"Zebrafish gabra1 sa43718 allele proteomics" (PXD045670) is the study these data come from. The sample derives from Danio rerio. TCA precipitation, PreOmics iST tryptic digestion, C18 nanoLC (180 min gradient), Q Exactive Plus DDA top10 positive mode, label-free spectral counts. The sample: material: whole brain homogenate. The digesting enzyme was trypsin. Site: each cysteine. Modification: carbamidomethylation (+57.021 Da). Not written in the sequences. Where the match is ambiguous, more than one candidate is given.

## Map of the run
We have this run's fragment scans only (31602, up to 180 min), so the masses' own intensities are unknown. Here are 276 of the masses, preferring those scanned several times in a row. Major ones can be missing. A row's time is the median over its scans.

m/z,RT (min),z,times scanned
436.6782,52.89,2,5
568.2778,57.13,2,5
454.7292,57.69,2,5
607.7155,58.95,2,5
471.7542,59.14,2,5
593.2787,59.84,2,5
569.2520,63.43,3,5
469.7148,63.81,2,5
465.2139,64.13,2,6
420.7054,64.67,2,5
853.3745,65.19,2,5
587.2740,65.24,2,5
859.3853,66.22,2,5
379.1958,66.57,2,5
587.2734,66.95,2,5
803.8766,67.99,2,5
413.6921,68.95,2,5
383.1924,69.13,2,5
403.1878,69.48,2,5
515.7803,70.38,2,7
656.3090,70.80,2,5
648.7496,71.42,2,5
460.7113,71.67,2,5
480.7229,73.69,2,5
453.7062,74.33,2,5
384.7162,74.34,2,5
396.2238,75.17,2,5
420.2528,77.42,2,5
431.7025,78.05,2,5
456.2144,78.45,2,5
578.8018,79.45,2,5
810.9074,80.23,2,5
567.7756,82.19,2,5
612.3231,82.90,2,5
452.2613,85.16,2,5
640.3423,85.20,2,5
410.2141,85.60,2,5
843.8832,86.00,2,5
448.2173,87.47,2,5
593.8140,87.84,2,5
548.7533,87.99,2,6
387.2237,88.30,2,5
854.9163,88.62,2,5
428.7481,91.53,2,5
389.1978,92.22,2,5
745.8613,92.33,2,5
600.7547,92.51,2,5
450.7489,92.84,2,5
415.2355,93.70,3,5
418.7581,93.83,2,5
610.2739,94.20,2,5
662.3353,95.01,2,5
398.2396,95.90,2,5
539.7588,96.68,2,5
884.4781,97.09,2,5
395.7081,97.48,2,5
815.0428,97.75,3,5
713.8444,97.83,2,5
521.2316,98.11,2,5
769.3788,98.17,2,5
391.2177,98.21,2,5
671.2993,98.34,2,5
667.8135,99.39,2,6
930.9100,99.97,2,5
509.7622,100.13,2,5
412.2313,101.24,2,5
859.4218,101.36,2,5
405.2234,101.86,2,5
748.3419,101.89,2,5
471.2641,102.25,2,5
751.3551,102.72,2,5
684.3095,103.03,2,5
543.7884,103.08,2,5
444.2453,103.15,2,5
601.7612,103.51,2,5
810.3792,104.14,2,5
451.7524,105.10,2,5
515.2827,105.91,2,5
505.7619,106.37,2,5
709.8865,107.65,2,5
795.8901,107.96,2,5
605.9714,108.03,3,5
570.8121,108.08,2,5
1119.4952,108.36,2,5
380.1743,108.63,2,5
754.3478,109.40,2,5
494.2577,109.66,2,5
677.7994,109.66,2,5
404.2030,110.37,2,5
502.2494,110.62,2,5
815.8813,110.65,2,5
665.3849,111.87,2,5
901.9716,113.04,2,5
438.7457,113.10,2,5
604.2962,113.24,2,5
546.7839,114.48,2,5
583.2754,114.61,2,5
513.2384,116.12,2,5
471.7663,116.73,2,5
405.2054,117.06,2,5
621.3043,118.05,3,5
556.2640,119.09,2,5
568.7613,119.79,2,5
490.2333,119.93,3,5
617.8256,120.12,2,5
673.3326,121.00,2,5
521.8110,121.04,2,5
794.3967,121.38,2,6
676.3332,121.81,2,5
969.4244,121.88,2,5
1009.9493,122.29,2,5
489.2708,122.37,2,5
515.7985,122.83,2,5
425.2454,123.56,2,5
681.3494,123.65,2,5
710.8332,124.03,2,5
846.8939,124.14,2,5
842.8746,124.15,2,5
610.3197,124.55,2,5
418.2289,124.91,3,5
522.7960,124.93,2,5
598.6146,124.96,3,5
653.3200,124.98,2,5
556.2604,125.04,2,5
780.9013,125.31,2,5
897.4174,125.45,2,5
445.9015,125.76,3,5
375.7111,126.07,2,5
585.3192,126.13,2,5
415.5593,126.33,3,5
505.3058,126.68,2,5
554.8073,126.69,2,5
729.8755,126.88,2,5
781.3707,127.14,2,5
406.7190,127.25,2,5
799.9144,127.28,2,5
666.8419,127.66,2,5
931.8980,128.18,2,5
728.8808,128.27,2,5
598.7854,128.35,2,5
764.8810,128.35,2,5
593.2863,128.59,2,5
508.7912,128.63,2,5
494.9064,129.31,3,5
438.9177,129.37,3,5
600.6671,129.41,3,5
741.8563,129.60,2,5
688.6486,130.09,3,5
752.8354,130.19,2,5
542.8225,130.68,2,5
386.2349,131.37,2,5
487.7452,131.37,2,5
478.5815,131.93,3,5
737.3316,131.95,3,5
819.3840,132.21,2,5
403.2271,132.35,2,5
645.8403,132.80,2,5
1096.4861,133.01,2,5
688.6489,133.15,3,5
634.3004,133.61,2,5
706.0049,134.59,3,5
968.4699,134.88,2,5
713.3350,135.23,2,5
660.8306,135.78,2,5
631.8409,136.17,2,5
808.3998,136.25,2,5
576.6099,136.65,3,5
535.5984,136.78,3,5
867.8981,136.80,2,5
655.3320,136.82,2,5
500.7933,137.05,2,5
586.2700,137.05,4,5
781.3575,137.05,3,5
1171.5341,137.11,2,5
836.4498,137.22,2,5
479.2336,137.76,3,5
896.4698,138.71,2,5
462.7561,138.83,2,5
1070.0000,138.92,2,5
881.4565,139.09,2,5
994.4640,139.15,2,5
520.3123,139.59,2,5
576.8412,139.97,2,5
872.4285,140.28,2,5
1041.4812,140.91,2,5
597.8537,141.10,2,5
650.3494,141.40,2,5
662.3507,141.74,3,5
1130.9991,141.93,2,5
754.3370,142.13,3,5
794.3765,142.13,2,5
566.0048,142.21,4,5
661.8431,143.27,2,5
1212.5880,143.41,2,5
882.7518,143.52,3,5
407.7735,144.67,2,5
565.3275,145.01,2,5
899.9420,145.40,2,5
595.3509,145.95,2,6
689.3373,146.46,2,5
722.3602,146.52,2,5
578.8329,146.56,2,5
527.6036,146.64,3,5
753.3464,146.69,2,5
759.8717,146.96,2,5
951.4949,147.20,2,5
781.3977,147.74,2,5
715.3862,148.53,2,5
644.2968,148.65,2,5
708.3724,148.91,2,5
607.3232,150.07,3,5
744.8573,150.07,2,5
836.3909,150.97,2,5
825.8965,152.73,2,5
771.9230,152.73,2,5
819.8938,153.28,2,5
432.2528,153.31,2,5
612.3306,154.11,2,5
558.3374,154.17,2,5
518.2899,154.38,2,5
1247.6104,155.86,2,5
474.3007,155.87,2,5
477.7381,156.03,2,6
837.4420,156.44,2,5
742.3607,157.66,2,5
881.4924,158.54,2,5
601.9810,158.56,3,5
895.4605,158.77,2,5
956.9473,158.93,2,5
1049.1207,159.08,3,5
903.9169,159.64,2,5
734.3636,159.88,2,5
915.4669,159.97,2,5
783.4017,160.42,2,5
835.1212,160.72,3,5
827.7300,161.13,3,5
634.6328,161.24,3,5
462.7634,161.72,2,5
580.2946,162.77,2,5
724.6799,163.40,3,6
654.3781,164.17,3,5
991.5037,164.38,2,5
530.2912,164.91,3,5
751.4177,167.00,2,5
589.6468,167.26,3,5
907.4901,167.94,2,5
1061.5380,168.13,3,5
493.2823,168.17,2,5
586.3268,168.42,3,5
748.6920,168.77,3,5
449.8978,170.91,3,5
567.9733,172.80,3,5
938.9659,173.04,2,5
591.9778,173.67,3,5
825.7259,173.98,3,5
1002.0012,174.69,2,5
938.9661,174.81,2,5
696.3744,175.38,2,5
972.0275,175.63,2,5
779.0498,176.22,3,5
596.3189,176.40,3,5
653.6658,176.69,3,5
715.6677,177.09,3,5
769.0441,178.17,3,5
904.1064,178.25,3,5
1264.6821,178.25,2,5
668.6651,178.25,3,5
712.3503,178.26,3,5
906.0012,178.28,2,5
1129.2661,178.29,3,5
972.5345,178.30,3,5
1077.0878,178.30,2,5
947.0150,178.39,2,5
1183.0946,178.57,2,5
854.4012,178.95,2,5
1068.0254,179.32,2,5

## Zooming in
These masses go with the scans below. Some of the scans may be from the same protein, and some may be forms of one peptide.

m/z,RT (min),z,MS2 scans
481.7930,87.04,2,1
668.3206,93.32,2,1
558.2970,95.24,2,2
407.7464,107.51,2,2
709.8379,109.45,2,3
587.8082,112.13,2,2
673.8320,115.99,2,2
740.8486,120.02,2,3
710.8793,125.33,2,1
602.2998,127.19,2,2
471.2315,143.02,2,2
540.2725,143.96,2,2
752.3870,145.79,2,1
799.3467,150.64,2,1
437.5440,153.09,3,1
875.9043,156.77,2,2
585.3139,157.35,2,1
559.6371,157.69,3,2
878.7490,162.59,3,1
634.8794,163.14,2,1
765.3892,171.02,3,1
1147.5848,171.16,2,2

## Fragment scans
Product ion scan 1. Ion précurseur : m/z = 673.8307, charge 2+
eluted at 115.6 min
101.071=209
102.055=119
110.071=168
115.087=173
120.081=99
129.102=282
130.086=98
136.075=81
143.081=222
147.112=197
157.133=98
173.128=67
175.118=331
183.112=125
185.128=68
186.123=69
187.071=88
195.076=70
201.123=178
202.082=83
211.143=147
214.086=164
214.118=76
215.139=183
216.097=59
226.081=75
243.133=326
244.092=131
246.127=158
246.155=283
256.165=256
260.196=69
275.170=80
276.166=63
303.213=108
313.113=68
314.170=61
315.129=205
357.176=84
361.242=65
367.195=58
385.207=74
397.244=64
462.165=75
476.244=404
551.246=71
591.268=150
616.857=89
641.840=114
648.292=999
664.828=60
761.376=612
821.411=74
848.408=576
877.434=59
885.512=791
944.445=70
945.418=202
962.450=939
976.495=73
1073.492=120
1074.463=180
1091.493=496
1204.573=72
Explained peaks: 175.118 y_1 | 246.155 y_2 | 476.244 y_4 | 591.268 y_5 | 648.292 y_6 | 761.376 y_7 | 848.408 y_8 | 962.450 y_9 | 1091.493 y_10 | 1204.573 y_11 | 143.081 b_2 | 256.165 b_3 | 385.207 b_4 | 944.445 y_9-18 | 945.418 y_9-17 | 1073.492 y_10-18 | 1074.463 y_10-17 | 367.195 b_4-18 | 115.087 a_2 | 664.828 precursor-18^2 | 157.133 internal AL-28 | 173.128 internal SL-28 | 183.112 internal SL-18 | 185.128 internal AL | 201.123 internal SL | 202.082 internal NS | 215.139 internal LE-28 | 216.097 internal EN-28 | 226.081 internal EN-18 | 243.133 internal LE | 244.092 internal EN | 314.170 internal ALE | 357.176 internal LEN | 102.055 imm(E)
First choice: AALENSLGDTEAR [0.99]

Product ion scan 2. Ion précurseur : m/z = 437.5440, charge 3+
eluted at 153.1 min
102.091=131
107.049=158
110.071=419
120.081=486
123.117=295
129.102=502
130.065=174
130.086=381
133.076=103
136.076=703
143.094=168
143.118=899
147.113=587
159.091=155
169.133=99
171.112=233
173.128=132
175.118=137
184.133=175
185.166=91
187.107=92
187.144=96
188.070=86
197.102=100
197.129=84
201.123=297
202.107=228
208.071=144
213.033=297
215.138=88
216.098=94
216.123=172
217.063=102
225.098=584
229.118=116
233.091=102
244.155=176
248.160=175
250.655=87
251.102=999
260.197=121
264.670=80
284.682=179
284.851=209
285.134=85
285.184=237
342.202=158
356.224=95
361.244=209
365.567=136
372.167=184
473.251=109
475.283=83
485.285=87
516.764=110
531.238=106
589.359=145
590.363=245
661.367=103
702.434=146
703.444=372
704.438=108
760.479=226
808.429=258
Explained peaks: 147.113 y_1 | 260.197 y_2 | 361.244 y_3 | 475.283 y_4 | 661.367 y_5 | 808.429 y_6 | 473.251 y_7^2 | 516.764 y_8^2 | 129.102 y_1-18 | 130.086 y_1-17 | 251.102 a_2 | 372.167 internal SHF | 110.071 imm(H) | 120.081 imm(F) | 136.076 imm(Y) | 159.091 imm(W)
First choice: DYSHFWNTIK [0.99]

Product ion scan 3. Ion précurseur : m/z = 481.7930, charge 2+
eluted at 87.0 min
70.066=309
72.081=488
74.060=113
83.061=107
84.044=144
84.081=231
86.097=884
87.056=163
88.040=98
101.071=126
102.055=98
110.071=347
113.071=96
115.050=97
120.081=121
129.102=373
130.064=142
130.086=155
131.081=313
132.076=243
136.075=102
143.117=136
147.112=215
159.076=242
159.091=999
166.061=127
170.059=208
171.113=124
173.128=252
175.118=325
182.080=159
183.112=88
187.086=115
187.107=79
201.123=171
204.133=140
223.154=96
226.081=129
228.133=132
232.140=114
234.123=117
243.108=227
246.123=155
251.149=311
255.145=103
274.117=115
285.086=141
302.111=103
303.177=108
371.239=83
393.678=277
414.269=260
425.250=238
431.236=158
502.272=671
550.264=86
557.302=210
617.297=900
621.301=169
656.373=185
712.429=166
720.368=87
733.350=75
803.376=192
Explained peaks: 147.112 y_1 | 204.133 y_2 | 414.269 y_4 | 712.429 y_7 | 425.250 y_8^2 | 251.149 b_2 | 129.102 y_1-18 | 130.086 y_1-17 | 187.107 y_2-17 | 223.154 a_2 | 70.066 imm(P) | 72.081 imm(V) | 84.044 imm(Q-17) | 84.081 imm(K-17) | 86.097 imm(L/I) | 101.071 imm(Q) | 110.071 imm(H)
First choice: LHAVQPLGK [0.99]

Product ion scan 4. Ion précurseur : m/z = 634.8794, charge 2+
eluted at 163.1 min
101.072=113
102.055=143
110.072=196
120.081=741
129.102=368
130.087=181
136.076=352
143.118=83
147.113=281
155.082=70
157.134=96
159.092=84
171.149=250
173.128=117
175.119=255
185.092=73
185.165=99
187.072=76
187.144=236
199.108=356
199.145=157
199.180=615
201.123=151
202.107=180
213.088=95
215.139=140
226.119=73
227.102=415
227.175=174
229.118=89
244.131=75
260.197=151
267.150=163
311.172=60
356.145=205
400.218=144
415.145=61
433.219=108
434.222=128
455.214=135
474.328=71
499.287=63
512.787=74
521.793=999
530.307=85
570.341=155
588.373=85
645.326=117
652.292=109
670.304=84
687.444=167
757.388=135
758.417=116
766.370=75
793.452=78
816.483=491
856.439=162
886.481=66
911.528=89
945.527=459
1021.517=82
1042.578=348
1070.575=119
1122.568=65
Explained peaks: 147.113 y_1 | 260.197 y_2 | 474.328 y_4 | 588.373 y_5 | 687.444 y_6 | 816.483 y_7 | 945.527 y_8 | 1042.578 y_9 | 521.793 y_9^2 | 227.175 b_2 | 129.102 y_1-18 | 130.087 y_1-17 | 512.787 y_9-18^2 | 199.180 a_2 | 356.145 internal PEE | 455.214 internal PEEV | 670.304 internal PEEVNT | 102.055 imm(E)
First choice: LLPEEVNTLLK [0.99]

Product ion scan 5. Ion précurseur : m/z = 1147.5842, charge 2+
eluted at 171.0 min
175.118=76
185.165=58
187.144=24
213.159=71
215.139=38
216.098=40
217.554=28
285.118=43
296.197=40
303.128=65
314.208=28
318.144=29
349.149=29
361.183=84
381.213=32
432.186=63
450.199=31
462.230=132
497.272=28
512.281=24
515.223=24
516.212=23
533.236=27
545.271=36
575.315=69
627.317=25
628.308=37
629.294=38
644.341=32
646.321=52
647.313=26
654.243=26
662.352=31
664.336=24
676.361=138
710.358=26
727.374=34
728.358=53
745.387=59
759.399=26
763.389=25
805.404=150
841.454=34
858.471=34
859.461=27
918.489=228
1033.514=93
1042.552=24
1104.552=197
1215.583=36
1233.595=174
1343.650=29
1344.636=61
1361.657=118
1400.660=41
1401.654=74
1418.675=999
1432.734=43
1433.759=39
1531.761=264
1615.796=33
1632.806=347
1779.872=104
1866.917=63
Explained peaks: 175.118 y_1 | 361.183 y_3 | 462.230 y_4 | 575.315 y_5 | 676.361 y_6 | 805.404 y_7 | 918.489 y_8 | 1033.514 y_9 | 1104.552 y_10 | 1233.595 y_11 | 1361.657 y_12 | 1418.675 y_13 | 1531.761 y_14 | 1632.806 y_15 | 1779.872 y_16 | 1866.917 y_17 | 213.159 b_2 | 314.208 b_3 | 662.352 b_6 | 1215.583 y_11-18 | 1343.650 y_12-18 | 1344.636 y_12-17 | 1400.660 y_13-18 | 1401.654 y_13-17 | 296.197 b_3-18 | 497.272 b_5-18 | 644.341 b_6-18 | 745.387 b_7-18 | 858.471 b_8-18 | 859.461 b_8-17 | 185.165 a_2 | 187.144 internal LT-28 | 215.139 internal LT | 216.098 internal TN | 285.118 internal TNS-18 | 303.128 internal TNS | 349.149 internal NSF | 450.199 internal TNSF
First choice: VLTNSFTIGQEADIETLTGER [0.99]

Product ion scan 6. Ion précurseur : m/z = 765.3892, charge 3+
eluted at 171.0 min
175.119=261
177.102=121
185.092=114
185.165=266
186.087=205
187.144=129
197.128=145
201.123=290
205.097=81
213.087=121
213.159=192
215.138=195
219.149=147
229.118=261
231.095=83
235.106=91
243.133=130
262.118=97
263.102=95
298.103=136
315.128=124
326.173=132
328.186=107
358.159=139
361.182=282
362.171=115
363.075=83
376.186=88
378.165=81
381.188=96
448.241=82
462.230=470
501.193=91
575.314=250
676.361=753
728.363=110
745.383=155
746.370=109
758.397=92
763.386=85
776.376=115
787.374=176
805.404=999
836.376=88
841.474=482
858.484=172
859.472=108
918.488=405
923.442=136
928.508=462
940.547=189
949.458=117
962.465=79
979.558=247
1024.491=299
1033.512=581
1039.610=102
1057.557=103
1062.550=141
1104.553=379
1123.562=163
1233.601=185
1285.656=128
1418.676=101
Same neutral mass as scan 5, at another charge and at about the same time. Shared peaks include that scan's y_5, y_6, y_7, y_8, y_9, y_10, y_11 and y_13.
Explained peaks: 175.119 y_1 | 361.182 y_3 | 462.230 y_4 | 575.314 y_5 | 676.361 y_6 | 805.404 y_7 | 918.488 y_8 | 1033.512 y_9 | 1104.553 y_10 | 1233.601 y_11 | 1418.676 y_13 | 213.159 b_2 | 745.383 b_7-18 | 746.370 b_7-17 | 185.165 a_2 | 186.087 internal GQ | 187.144 internal LT-28 | 197.128 internal LT-18 | 201.123 internal DI-28 | 213.087 internal ET-18 | 215.138 internal LT | 229.118 internal DI | 231.095 internal ET | 235.106 internal SF | 243.133 internal IE | 315.128 internal GQE | 358.159 internal DIE
First choice: VLTNSFTIGQEADIETLTGER [0.99]

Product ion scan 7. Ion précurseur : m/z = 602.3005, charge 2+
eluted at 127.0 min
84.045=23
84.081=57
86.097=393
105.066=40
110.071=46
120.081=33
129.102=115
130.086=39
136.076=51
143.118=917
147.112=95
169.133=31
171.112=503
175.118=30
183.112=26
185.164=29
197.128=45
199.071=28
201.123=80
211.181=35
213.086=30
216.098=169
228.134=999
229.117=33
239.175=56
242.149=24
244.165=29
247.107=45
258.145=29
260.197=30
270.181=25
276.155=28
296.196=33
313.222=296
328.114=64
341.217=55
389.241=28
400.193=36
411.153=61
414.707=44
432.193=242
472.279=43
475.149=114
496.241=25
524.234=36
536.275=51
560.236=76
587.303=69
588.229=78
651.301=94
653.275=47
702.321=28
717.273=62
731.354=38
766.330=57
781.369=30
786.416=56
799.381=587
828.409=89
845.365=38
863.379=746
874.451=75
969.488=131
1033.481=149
Explained peaks: 147.112 y_1 | 276.155 y_2 | 389.241 y_3 | 536.275 y_4 | 651.301 y_5 | 766.330 y_6 | 863.379 y_7 | 432.193 y_7^2 | 1033.481 y_9 | 171.112 b_2 | 228.134 b_3 | 341.217 b_4 | 129.102 y_1-18 | 130.086 y_1-17 | 258.145 y_2-18 | 472.279 y_4-64 | 587.303 y_5-64 | 799.381 y_7-64 | 845.365 y_7-18 | 400.193 y_7-64^2 | 969.488 y_9-64 | 143.118 a_2 | 313.222 a_4 | 213.086 internal PD | 270.181 internal VGL | 328.114 internal PDD | 475.149 internal PDDM[+15.9949] | 588.229 internal PDDM[+15.9949]I | 717.273 internal PDDM[+15.9949]IE | 84.045 imm(E-18) | 84.081 imm(K-17) | 86.097 imm(L/I)
First choice: AVGLPDDM[+15.9949]IEK [0.99]

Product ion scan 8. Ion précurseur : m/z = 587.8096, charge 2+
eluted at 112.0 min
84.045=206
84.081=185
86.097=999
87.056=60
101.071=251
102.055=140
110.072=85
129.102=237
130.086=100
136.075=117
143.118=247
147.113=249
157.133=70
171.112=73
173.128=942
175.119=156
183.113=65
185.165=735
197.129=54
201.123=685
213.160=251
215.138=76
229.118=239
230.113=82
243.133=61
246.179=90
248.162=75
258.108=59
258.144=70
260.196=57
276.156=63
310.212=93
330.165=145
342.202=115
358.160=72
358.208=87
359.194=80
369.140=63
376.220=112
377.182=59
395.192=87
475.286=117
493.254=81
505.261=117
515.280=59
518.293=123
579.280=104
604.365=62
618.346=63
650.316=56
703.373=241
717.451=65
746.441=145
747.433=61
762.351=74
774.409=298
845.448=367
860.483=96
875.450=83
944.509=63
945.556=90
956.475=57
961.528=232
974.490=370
Explained peaks: 175.119 y_1 | 518.293 y_4 | 703.373 y_6 | 774.409 y_7 | 845.448 y_8 | 974.490 y_9 | 201.123 b_2 | 330.165 b_3 | 956.475 y_9-18 | 183.113 b_2-18 | 173.128 a_2 | 197.129 internal TL-18 | 215.138 internal TL | 243.133 internal LE | 84.045 imm(E-18) | 86.097 imm(L/I) | 87.056 imm(N) | 102.055 imm(E)
First choice: SLEAANATLER [0.99]

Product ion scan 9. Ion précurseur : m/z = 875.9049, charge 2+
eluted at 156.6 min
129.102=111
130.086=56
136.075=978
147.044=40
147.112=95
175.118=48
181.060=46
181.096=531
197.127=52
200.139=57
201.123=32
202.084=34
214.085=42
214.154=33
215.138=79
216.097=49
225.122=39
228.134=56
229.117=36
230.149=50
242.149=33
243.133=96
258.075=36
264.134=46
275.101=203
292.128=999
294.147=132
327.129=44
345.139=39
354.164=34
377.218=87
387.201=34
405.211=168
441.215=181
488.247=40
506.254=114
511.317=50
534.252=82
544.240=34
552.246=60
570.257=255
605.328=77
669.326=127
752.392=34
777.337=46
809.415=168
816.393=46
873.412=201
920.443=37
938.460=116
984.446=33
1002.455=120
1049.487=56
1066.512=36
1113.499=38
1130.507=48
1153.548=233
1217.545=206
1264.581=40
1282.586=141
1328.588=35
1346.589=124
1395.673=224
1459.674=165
Explained peaks: 147.112 y_1 | 294.147 y_2 | 441.215 y_3 | 570.257 y_4 | 669.326 y_5 | 816.393 y_6 | 873.412 y_7 | 1002.455 y_8 | 1130.507 y_9 | 1217.545 y_10 | 1346.589 y_11 | 1459.674 y_12 | 292.128 b_2 | 405.211 b_3 | 534.252 b_4 | 129.102 y_1-18 | 130.086 y_1-17 | 230.149 y_2-64 | 552.246 y_4-18 | 605.328 y_5-64 | 752.392 y_6-64 | 809.415 y_7-64 | 938.460 y_8-64 | 984.446 y_8-18 | 1066.512 y_9-64 | 1153.548 y_10-64 | 1282.586 y_11-64 | 1328.588 y_11-18 | 1395.673 y_12-64 | 275.101 b_2-17 | 387.201 b_3-18 | 264.134 a_2 | 377.218 a_3 | 201.123 internal VE-28 | 214.154 internal QL-28 | 215.138 internal LE-28 | 216.097 internal SQ | 225.122 internal LE-18 | 229.117 internal VE | 242.149 internal QL | 243.133 internal LE | 327.129 internal ESQ-18 | 345.139 internal ESQ | 136.075 imm(Y)
First choice: YQLESQEGFVEFM[+15.9949]K [0.99]

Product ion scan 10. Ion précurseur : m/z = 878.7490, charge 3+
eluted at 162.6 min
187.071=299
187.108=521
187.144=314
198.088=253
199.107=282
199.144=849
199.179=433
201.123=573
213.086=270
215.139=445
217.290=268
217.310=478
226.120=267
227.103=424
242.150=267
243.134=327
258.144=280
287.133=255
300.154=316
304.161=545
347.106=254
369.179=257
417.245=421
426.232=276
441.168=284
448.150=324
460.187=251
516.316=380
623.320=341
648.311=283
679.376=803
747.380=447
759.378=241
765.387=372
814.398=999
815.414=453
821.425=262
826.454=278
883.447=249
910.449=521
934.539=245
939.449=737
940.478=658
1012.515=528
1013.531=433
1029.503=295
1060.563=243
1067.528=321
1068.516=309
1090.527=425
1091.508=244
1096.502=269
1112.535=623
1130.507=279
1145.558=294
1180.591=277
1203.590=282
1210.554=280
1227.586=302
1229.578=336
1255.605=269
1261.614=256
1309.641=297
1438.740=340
Explained peaks: 304.161 y_2 | 417.245 y_3 | 516.316 y_4 | 679.376 y_5 | 826.454 y_6 | 940.478 y_7 | 1112.535 y_9 | 199.144 b_2 | 934.539 b_9 | 287.133 y_2-17 | 1210.554 y_10-17
First choice: VVVSGEHIIDQDDDGDNFYVIER [0.90]

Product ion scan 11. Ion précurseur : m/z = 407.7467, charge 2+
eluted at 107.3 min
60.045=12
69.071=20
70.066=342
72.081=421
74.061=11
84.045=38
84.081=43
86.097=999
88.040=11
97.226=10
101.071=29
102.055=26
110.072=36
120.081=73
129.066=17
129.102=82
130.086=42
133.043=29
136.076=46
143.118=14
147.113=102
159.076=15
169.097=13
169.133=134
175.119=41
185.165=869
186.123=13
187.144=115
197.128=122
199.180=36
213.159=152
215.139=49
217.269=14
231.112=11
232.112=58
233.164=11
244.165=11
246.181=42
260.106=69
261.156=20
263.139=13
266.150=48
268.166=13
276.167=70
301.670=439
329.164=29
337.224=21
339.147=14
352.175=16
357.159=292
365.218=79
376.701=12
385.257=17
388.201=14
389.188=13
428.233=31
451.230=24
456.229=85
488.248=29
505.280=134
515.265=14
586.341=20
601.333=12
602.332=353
Explained peaks: 147.113 y_1 | 246.181 y_2 | 505.280 y_4 | 602.332 y_5 | 301.670 y_5^2 | 213.159 b_2 | 129.102 y_1-18 | 130.086 y_1-17 | 388.201 y_3-18 | 389.188 y_3-17 | 185.165 a_2 | 169.133 internal PV-28 | 197.128 internal PV | 232.112 internal VC-28 | 260.106 internal VC | 357.159 internal PVC | 456.229 internal PVCV | 70.066 imm(P) | 72.081 imm(V) | 84.081 imm(K-17) | 86.097 imm(L/I) | 133.043 imm(C(cam))
First choice: VIPVCVK [0.75]

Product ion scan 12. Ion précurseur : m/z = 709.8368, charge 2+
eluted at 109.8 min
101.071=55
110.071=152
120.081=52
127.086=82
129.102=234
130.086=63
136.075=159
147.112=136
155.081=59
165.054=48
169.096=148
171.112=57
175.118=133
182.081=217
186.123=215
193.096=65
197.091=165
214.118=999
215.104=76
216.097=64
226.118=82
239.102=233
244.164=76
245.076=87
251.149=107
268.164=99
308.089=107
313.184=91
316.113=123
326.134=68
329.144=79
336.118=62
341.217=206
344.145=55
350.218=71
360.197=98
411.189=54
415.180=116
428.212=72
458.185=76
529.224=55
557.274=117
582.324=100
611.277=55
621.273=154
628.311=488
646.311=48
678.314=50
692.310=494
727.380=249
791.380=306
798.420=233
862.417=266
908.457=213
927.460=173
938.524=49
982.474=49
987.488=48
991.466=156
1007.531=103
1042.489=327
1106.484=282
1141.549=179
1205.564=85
Explained peaks: 175.118 y_1 | 360.197 y_3 | 621.273 y_5 | 692.310 y_6 | 791.380 y_7 | 862.417 y_8 | 991.466 y_9 | 1106.484 y_10 | 214.118 b_2 | 313.184 b_3 | 428.212 b_4 | 557.274 y_5-64 | 628.311 y_6-64 | 727.380 y_7-64 | 798.420 y_8-64 | 927.460 y_9-64 | 1042.489 y_10-64 | 1141.549 y_11-64 | 197.091 b_2-17 | 411.189 b_4-17 | 186.123 a_2 | 316.113 internal DEA | 326.134 internal VDE-18 | 329.144 internal NVD | 344.145 internal VDE | 415.180 internal VDEA | 458.185 internal NVDE | 101.071 imm(Q)
First choice: VNVDEAVANM[+15.9949]GQR [0.99]

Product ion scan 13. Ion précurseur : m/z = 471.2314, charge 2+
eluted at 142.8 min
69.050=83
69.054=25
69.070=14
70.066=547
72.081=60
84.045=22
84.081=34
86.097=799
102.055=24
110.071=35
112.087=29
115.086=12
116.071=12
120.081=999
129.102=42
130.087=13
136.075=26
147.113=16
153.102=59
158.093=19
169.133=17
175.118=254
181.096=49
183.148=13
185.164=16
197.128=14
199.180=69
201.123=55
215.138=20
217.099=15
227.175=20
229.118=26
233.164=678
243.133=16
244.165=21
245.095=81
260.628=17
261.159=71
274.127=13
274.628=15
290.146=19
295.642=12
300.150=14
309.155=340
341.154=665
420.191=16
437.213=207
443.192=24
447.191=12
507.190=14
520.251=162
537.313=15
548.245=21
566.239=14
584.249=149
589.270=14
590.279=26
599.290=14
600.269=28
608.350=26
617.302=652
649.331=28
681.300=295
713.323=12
Explained peaks: 175.118 y_1 | 290.146 y_2 | 437.213 y_3 | 584.249 y_4 | 681.300 y_5 | 341.154 y_5^2 | 261.159 b_2 | 158.093 y_1-17 | 420.191 y_3-17 | 520.251 y_4-64 | 566.239 y_4-18 | 617.302 y_5-64 | 309.155 y_5-64^2 | 233.164 a_2 | 217.099 internal PM[+15.9949]-28 | 245.095 internal PM[+15.9949] | 507.190 internal PM[+15.9949]FD | 70.066 imm(P) | 86.097 imm(L/I) | 112.087 imm(R-17) | 120.081 imm(F)
First choice: FLPM[+15.9949]FDR [0.99]

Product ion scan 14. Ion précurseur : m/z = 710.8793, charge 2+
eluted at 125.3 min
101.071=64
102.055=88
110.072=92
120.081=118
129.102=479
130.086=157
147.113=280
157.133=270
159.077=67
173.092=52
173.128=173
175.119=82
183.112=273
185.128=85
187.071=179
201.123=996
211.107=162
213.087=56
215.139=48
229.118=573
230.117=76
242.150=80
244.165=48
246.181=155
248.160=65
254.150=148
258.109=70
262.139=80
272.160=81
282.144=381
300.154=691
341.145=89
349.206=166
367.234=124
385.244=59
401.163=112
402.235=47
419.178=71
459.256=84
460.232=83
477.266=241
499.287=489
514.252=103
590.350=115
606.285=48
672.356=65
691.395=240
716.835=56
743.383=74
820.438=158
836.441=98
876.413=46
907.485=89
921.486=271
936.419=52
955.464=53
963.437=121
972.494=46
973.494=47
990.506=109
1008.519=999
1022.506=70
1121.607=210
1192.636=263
Explained peaks: 147.113 y_1 | 248.160 y_2 | 349.206 y_3 | 477.266 y_4 | 590.350 y_5 | 691.395 y_6 | 820.438 y_7 | 921.486 y_8 | 1008.519 y_9 | 1121.607 y_10 | 1192.636 y_11 | 229.118 b_2 | 300.154 b_3 | 129.102 y_1-18 | 130.086 y_1-17 | 459.256 y_4-18 | 990.506 y_9-18 | 211.107 b_2-18 | 282.144 b_3-18 | 102.055 a_1 | 201.123 a_2 | 272.160 a_3 | 157.133 internal AI-28 | 185.128 internal AI | 215.139 internal TI | 242.150 internal IQ | 419.178 internal STET | 101.071 imm(Q)
First choice: EVAISTETIQTTK [0.99]
Another precursor seems to contribute: GEATVSFDDPPSAK, 2+, precursor 710.83. Ions: 187.071 b_2 | 258.109 b_3 | 402.235 y_4 | 499.287 y_5 | 876.413 y_8 | 963.437 y_9

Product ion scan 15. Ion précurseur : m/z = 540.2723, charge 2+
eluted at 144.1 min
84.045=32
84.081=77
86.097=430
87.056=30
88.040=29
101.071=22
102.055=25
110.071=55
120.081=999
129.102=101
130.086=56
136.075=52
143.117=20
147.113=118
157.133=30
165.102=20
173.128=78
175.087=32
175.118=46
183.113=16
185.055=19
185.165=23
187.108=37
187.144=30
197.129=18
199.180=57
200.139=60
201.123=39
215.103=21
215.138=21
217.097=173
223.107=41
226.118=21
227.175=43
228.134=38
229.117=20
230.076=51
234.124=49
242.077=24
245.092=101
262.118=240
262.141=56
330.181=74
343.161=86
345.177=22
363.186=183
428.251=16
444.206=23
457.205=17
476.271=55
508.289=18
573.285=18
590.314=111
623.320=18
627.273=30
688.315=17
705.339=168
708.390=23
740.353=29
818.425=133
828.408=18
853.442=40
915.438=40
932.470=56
Explained peaks: 147.113 y_1 | 262.141 y_2 | 363.186 y_3 | 476.271 y_4 | 590.314 y_5 | 705.339 y_6 | 818.425 y_7 | 932.470 y_8 | 262.118 b_2 | 129.102 y_1-18 | 130.086 y_1-17 | 345.177 y_3-18 | 573.285 y_5-17 | 688.315 y_6-17 | 245.092 b_2-17 | 234.124 a_2 | 187.144 internal IT-28 | 197.129 internal IT-18 | 200.139 internal NI-28 | 201.123 internal ID-28 | 215.138 internal IT | 228.134 internal NI | 229.117 internal ID | 230.076 internal DN | 343.161 internal NID | 444.206 internal DNIT | 457.205 internal NIDN | 84.081 imm(K-17) | 86.097 imm(L/I) | 87.056 imm(N) | 88.040 imm(D) | 120.081 imm(F)
First choice: FNIDNITDK [0.99]

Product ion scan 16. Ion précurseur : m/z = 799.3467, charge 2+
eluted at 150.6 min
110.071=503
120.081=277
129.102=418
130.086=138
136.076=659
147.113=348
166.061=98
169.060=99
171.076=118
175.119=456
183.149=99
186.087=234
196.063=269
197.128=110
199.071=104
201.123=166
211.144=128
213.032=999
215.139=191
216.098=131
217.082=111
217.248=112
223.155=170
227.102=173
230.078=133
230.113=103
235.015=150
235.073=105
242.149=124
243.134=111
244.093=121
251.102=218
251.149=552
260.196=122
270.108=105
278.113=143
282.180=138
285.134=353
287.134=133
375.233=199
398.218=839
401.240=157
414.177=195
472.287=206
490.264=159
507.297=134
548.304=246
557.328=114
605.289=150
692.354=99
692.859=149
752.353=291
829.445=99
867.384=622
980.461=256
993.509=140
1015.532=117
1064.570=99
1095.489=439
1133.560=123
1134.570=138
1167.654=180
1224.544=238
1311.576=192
Explained peaks: 175.119 y_1 | 375.233 y_3 | 490.264 y_4 | 605.289 y_5 | 752.353 y_6 | 867.384 y_7 | 980.461 y_8 | 1095.489 y_9 | 1224.544 y_10 | 1311.576 y_11 | 186.087 b_2 | 287.134 b_3 | 169.060 b_2-17 | 270.108 b_3-17 | 120.081 imm(F)
First choice: ANTSEDIDFDDLSR [0.90]

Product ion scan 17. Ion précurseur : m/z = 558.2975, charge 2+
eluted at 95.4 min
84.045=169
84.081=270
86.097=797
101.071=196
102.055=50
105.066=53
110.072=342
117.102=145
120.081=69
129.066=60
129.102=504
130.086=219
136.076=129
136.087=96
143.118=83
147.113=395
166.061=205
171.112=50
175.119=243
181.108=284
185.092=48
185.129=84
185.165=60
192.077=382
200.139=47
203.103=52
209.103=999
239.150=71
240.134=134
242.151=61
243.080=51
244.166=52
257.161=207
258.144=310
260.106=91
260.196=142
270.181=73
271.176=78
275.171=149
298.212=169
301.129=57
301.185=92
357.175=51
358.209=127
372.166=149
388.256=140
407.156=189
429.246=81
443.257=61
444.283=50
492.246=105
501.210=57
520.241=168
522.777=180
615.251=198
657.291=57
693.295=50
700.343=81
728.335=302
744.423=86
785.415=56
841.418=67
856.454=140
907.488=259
Explained peaks: 147.113 y_1 | 275.171 y_2 | 388.256 y_3 | 744.423 y_6 | 907.488 y_7 | 522.777 y_8^2 | 209.103 b_2 | 372.166 b_3 | 501.210 b_4 | 615.251 b_5 | 728.335 b_6 | 841.418 b_7 | 129.102 y_1-18 | 130.086 y_1-17 | 257.161 y_2-18 | 258.144 y_2-17 | 181.108 a_2 | 700.343 a_6 | 242.151 internal IQ | 301.129 internal HY | 357.175 internal ENI | 407.156 internal YEN | 520.241 internal YENI | 84.045 imm(E-18) | 84.081 imm(K-17) | 86.097 imm(L/I) | 101.071 imm(Q) | 102.055 imm(E) | 110.072 imm(H) | 136.076 imm(Y)
First choice: AHYENIIQK [0.99]
Another precursor seems to contribute: VCAENIAGPGK, 2+, precursor 558.28. Ions: 260.106 b_2 | 301.185 y_3 | 358.209 y_4 | 429.246 y_5 | 785.415 y_8 | 856.454 y_9

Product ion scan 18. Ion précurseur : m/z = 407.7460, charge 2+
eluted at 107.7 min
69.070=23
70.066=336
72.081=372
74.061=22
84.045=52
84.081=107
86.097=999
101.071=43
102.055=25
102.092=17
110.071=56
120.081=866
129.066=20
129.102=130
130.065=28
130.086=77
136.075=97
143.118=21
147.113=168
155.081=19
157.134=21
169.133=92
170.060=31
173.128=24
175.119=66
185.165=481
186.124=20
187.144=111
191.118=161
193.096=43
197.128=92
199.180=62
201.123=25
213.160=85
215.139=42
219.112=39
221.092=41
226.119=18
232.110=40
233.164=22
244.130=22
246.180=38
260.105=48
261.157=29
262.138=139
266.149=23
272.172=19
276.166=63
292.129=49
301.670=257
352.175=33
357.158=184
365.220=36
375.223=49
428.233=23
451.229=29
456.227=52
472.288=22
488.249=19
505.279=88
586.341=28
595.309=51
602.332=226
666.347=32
Explained peaks: 147.113 y_1 | 246.180 y_2 | 505.279 y_4 | 602.332 y_5 | 301.670 y_5^2 | 213.160 b_2 | 129.102 y_1-18 | 130.086 y_1-17 | 488.249 y_4-17 | 185.165 a_2 | 169.133 internal PV-28 | 197.128 internal PV | 232.110 internal VC-28 | 260.105 internal VC | 357.158 internal PVC | 456.227 internal PVCV | 70.066 imm(P) | 72.081 imm(V) | 84.081 imm(K-17) | 86.097 imm(L/I)
First choice: VIPVCVK [0.85]

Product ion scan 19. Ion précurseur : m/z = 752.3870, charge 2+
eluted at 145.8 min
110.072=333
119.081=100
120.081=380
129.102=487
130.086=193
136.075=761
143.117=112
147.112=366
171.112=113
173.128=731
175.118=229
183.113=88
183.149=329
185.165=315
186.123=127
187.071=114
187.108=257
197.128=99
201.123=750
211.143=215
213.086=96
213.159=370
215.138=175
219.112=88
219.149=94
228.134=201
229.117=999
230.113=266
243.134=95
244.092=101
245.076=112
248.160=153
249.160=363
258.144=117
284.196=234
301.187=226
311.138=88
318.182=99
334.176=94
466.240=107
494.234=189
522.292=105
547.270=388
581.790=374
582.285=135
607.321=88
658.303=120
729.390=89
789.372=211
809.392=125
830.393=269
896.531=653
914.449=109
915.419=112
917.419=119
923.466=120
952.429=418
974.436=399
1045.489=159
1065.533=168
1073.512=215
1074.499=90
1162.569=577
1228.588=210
Explained peaks: 147.112 y_1 | 830.393 y_7 | 917.419 y_8 | 974.436 y_9 | 1073.512 y_10 | 213.159 b_2 | 284.196 b_3 | 129.102 y_1-18 | 130.086 y_1-17 | 258.144 y_2-18 | 185.165 a_2 | 120.081 imm(F)
First choice: IVAFVGSPVEDNEK [0.98]
Another precursor seems to contribute: VELPLYNQPSDTK, 2+, precursor 752.39. Ions: 229.117 b_2 | 248.160 y_2 | 547.270 y_5 | 789.372 y_7 | 952.429 y_8 | 1162.569 y_10

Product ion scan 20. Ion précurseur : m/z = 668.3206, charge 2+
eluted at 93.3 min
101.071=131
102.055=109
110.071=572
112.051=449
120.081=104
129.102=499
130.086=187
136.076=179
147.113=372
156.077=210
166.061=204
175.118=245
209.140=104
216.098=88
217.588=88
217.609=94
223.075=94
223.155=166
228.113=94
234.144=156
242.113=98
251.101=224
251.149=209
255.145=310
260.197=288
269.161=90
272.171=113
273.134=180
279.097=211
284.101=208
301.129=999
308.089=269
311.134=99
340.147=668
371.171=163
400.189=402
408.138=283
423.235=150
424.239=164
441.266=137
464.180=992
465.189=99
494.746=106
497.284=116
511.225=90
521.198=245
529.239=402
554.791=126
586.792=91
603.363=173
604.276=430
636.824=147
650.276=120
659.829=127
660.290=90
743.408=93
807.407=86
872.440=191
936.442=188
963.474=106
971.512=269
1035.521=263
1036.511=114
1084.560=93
Explained peaks: 147.113 y_1 | 234.144 y_2 | 807.407 y_7 | 936.442 y_8 | 1035.521 y_9 | 586.792 y_10^2 | 301.129 b_2 | 529.239 b_4 | 129.102 y_1-18 | 130.086 y_1-17 | 743.408 y_7-64 | 872.440 y_8-64 | 971.512 y_9-64 | 554.791 y_10-64^2 | 511.225 b_4-18 | 273.134 a_2 | 101.071 imm(Q) | 102.055 imm(E) | 110.071 imm(H) | 136.076 imm(Y)
First choice: YHVEALQNM[+15.9949]SK [0.99]

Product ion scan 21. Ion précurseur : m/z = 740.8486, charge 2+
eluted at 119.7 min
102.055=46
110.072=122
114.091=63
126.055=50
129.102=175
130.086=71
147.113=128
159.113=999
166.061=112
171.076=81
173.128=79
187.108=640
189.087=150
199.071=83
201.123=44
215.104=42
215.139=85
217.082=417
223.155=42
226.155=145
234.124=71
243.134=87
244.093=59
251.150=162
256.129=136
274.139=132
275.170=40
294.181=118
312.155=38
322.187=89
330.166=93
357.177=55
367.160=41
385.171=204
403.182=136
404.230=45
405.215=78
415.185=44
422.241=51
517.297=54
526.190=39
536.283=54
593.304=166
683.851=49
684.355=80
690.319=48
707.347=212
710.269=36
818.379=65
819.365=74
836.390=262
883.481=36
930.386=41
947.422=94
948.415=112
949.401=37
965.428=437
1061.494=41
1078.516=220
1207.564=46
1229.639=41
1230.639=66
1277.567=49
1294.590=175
Explained peaks: 147.113 y_1 | 294.181 y_2 | 422.241 y_3 | 536.283 y_4 | 593.304 y_5 | 707.347 y_6 | 836.390 y_7 | 965.428 y_8 | 1078.516 y_9 | 1207.564 y_10 | 1294.590 y_11 | 187.108 b_2 | 274.139 b_3 | 403.182 b_4 | 129.102 y_1-18 | 130.086 y_1-17 | 404.230 y_3-18 | 405.215 y_3-17 | 690.319 y_6-17 | 818.379 y_7-18 | 819.365 y_7-17 | 947.422 y_8-18 | 948.415 y_8-17 | 1061.494 y_9-17 | 1277.567 y_11-17 | 256.129 b_3-18 | 385.171 b_4-18 | 159.113 a_2 | 189.087 internal SE-28 | 199.071 internal SE-18 | 215.139 internal EI-28 | 217.082 internal SE | 243.134 internal EI | 244.093 internal EN | 312.155 internal SEI-18 | 330.166 internal SEI | 102.055 imm(E)
First choice: SVSEIEENGNQFK [0.99]
Another precursor seems to contribute: IHAENGELVLEGAK, 2+, precursor 740.40. Ions: 251.150 b_2 | 275.170 y_3 | 322.187 b_3 | 517.297 y_5 | 1229.639 y_12

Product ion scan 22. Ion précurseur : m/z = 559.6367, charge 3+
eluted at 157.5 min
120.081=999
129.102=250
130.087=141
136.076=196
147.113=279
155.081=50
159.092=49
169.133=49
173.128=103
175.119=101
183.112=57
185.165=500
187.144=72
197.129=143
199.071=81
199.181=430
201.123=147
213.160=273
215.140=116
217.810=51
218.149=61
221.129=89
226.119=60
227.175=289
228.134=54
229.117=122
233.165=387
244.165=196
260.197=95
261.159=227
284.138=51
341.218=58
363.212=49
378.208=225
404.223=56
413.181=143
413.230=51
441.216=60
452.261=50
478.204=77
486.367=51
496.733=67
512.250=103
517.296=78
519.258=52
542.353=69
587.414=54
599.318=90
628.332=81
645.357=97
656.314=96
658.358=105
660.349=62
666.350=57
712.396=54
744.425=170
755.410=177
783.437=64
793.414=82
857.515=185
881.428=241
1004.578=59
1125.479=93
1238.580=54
Explained peaks: 147.113 y_1 | 218.149 y_2 | 519.258 y_4 | 656.314 y_5 | 881.428 y_7 | 441.216 y_7^2 | 1238.580 y_10 | 227.175 b_2 | 129.102 y_1-18 | 130.087 y_1-17 | 201.123 y_2-17 | 496.733 y_8-18^2 | 628.332 b_11-18^2 | 199.181 a_2 | 478.204 internal PQHD | 159.092 imm(W)
First choice: ILLVIDEPQHDWAK [0.99]
Another precursor seems to contribute: LFLVQLQEK, 2+, precursor 559.33. Ions: 261.159 b_2 | 517.296 y_4 | 645.357 y_5 | 744.425 y_6 | 857.515 y_7 | 1004.578 y_8

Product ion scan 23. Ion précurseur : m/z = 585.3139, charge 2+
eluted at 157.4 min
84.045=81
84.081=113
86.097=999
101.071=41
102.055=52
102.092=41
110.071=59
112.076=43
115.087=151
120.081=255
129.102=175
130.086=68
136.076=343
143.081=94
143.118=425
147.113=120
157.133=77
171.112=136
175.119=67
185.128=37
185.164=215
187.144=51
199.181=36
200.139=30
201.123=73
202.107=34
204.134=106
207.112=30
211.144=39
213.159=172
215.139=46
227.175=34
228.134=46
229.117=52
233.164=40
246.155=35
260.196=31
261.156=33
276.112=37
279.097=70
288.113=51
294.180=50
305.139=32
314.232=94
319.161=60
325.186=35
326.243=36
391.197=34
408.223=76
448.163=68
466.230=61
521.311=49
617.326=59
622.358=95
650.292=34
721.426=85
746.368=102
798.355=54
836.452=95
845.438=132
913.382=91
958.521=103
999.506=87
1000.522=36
Explained peaks: 147.113 y_1 | 294.180 y_2 | 408.223 y_3 | 521.311 y_4 | 622.358 y_5 | 721.426 y_6 | 836.452 y_7 | 999.506 y_8 | 171.112 b_2 | 129.102 y_1-18 | 130.086 y_1-17 | 391.197 y_3-17 | 143.118 a_2 | 187.144 internal TL-28 | 200.139 internal LN-28 | 201.123 internal VT | 215.139 internal TL | 228.134 internal LN | 279.097 internal YD | 84.081 imm(K-17) | 86.097 imm(L/I) | 120.081 imm(F) | 136.076 imm(Y)
First choice: AVYDVTLNFK [0.99]
Another precursor seems to contribute: VLLVELEEAR, 2+, precursor 585.84. Ions: 175.119 y_1 | 213.159 b_2 | 246.155 y_2 | 326.243 b_3 | 617.326 y_5 | 746.368 y_6 | 845.438 y_7 | 958.521 y_8

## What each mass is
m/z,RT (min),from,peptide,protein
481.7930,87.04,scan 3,LHAVQPLGK,psmd4a
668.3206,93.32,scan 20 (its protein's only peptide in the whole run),YHVEALQNM[+15.9949]SK,hexim1 (rests on one peptide)
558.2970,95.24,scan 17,AHYENIIQK,krt94 (or a close relative)
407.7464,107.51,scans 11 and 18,VIPVCVK,hspe1
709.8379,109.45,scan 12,VNVDEAVANM[+15.9949]GQR,si:ch211-286o17.1
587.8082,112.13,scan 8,SLEAANATLER,krt94 (or a close relative)
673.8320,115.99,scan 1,AALENSLGDTEAR,krt94 (or a close relative)
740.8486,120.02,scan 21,SVSEIEENGNQFK,fabp1b.1
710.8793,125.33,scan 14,EVAISTETIQTTK,krt94 (or a close relative)
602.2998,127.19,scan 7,AVGLPDDM[+15.9949]IEK,fabp1b.1
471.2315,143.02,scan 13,FLPM[+15.9949]FDR,hspe1
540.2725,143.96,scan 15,FNIDNITDK,si:ch211-286o17.1
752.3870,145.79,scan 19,IVAFVGSPVEDNEK,psmd4a
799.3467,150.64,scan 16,ANTSEDIDFDDLSR,ist1
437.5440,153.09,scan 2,DYSHFWNTIK,krt94 (or a close relative)
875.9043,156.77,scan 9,YQLESQEGFVEFM[+15.9949]K,fabp1b.1
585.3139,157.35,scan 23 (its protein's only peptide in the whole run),AVYDVTLNFK,agpat3 (rests on one peptide)
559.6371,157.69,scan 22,ILLVIDEPQHDWAK,syn2a
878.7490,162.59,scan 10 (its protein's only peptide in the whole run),VVVSGEHIIDQDDDGDNFYVIER,prkar2b (rests on one peptide)
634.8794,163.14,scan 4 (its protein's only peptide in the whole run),LLPEEVNTLLK,chchd1 (rests on one peptide)
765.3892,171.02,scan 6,VLTNSFTIGQEADIETLTGER,fabp1b.1
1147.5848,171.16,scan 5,VLTNSFTIGQEADIETLTGER,fabp1b.1

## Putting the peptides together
- Scans 1, 2, 8, 14 and 17: 5 peptides of Keratin 94 (krt94, Q05AL9). These scans cover residues 116-126, 142-151, 270-278, 297-309 and 334-346 of its 431 residues.
- Scans 3 and 19: 2 peptides of 26S proteasome non-ATPase regulatory subunit 4 (psmd4a, Q6IQC6). These scans cover residues 75-83 and 109-122 of its 372 residues.
- Scans 5, 6, 7, 9 and 21: 4 peptides of Fatty acid binding protein 1-B.1 (fabp1b.1, Q4VBT1). These scans cover residues 7-31, 37-49 and 58-78 of its 128 residues.
- Scans 12 and 15: 2 peptides of Si:ch211-286o17.1 (si:ch211-286o17.1, A0A0R4IT40). These scans cover residues 172-193 of its 288 residues.
- Scans 13 and 18: 2 peptides of 10 kDa heat shock protein, mitochondrial (hspe1, Q6IQI7). These scans cover residues 7-13 and 58-64 of its 100 residues. Scan 11 may belong here too.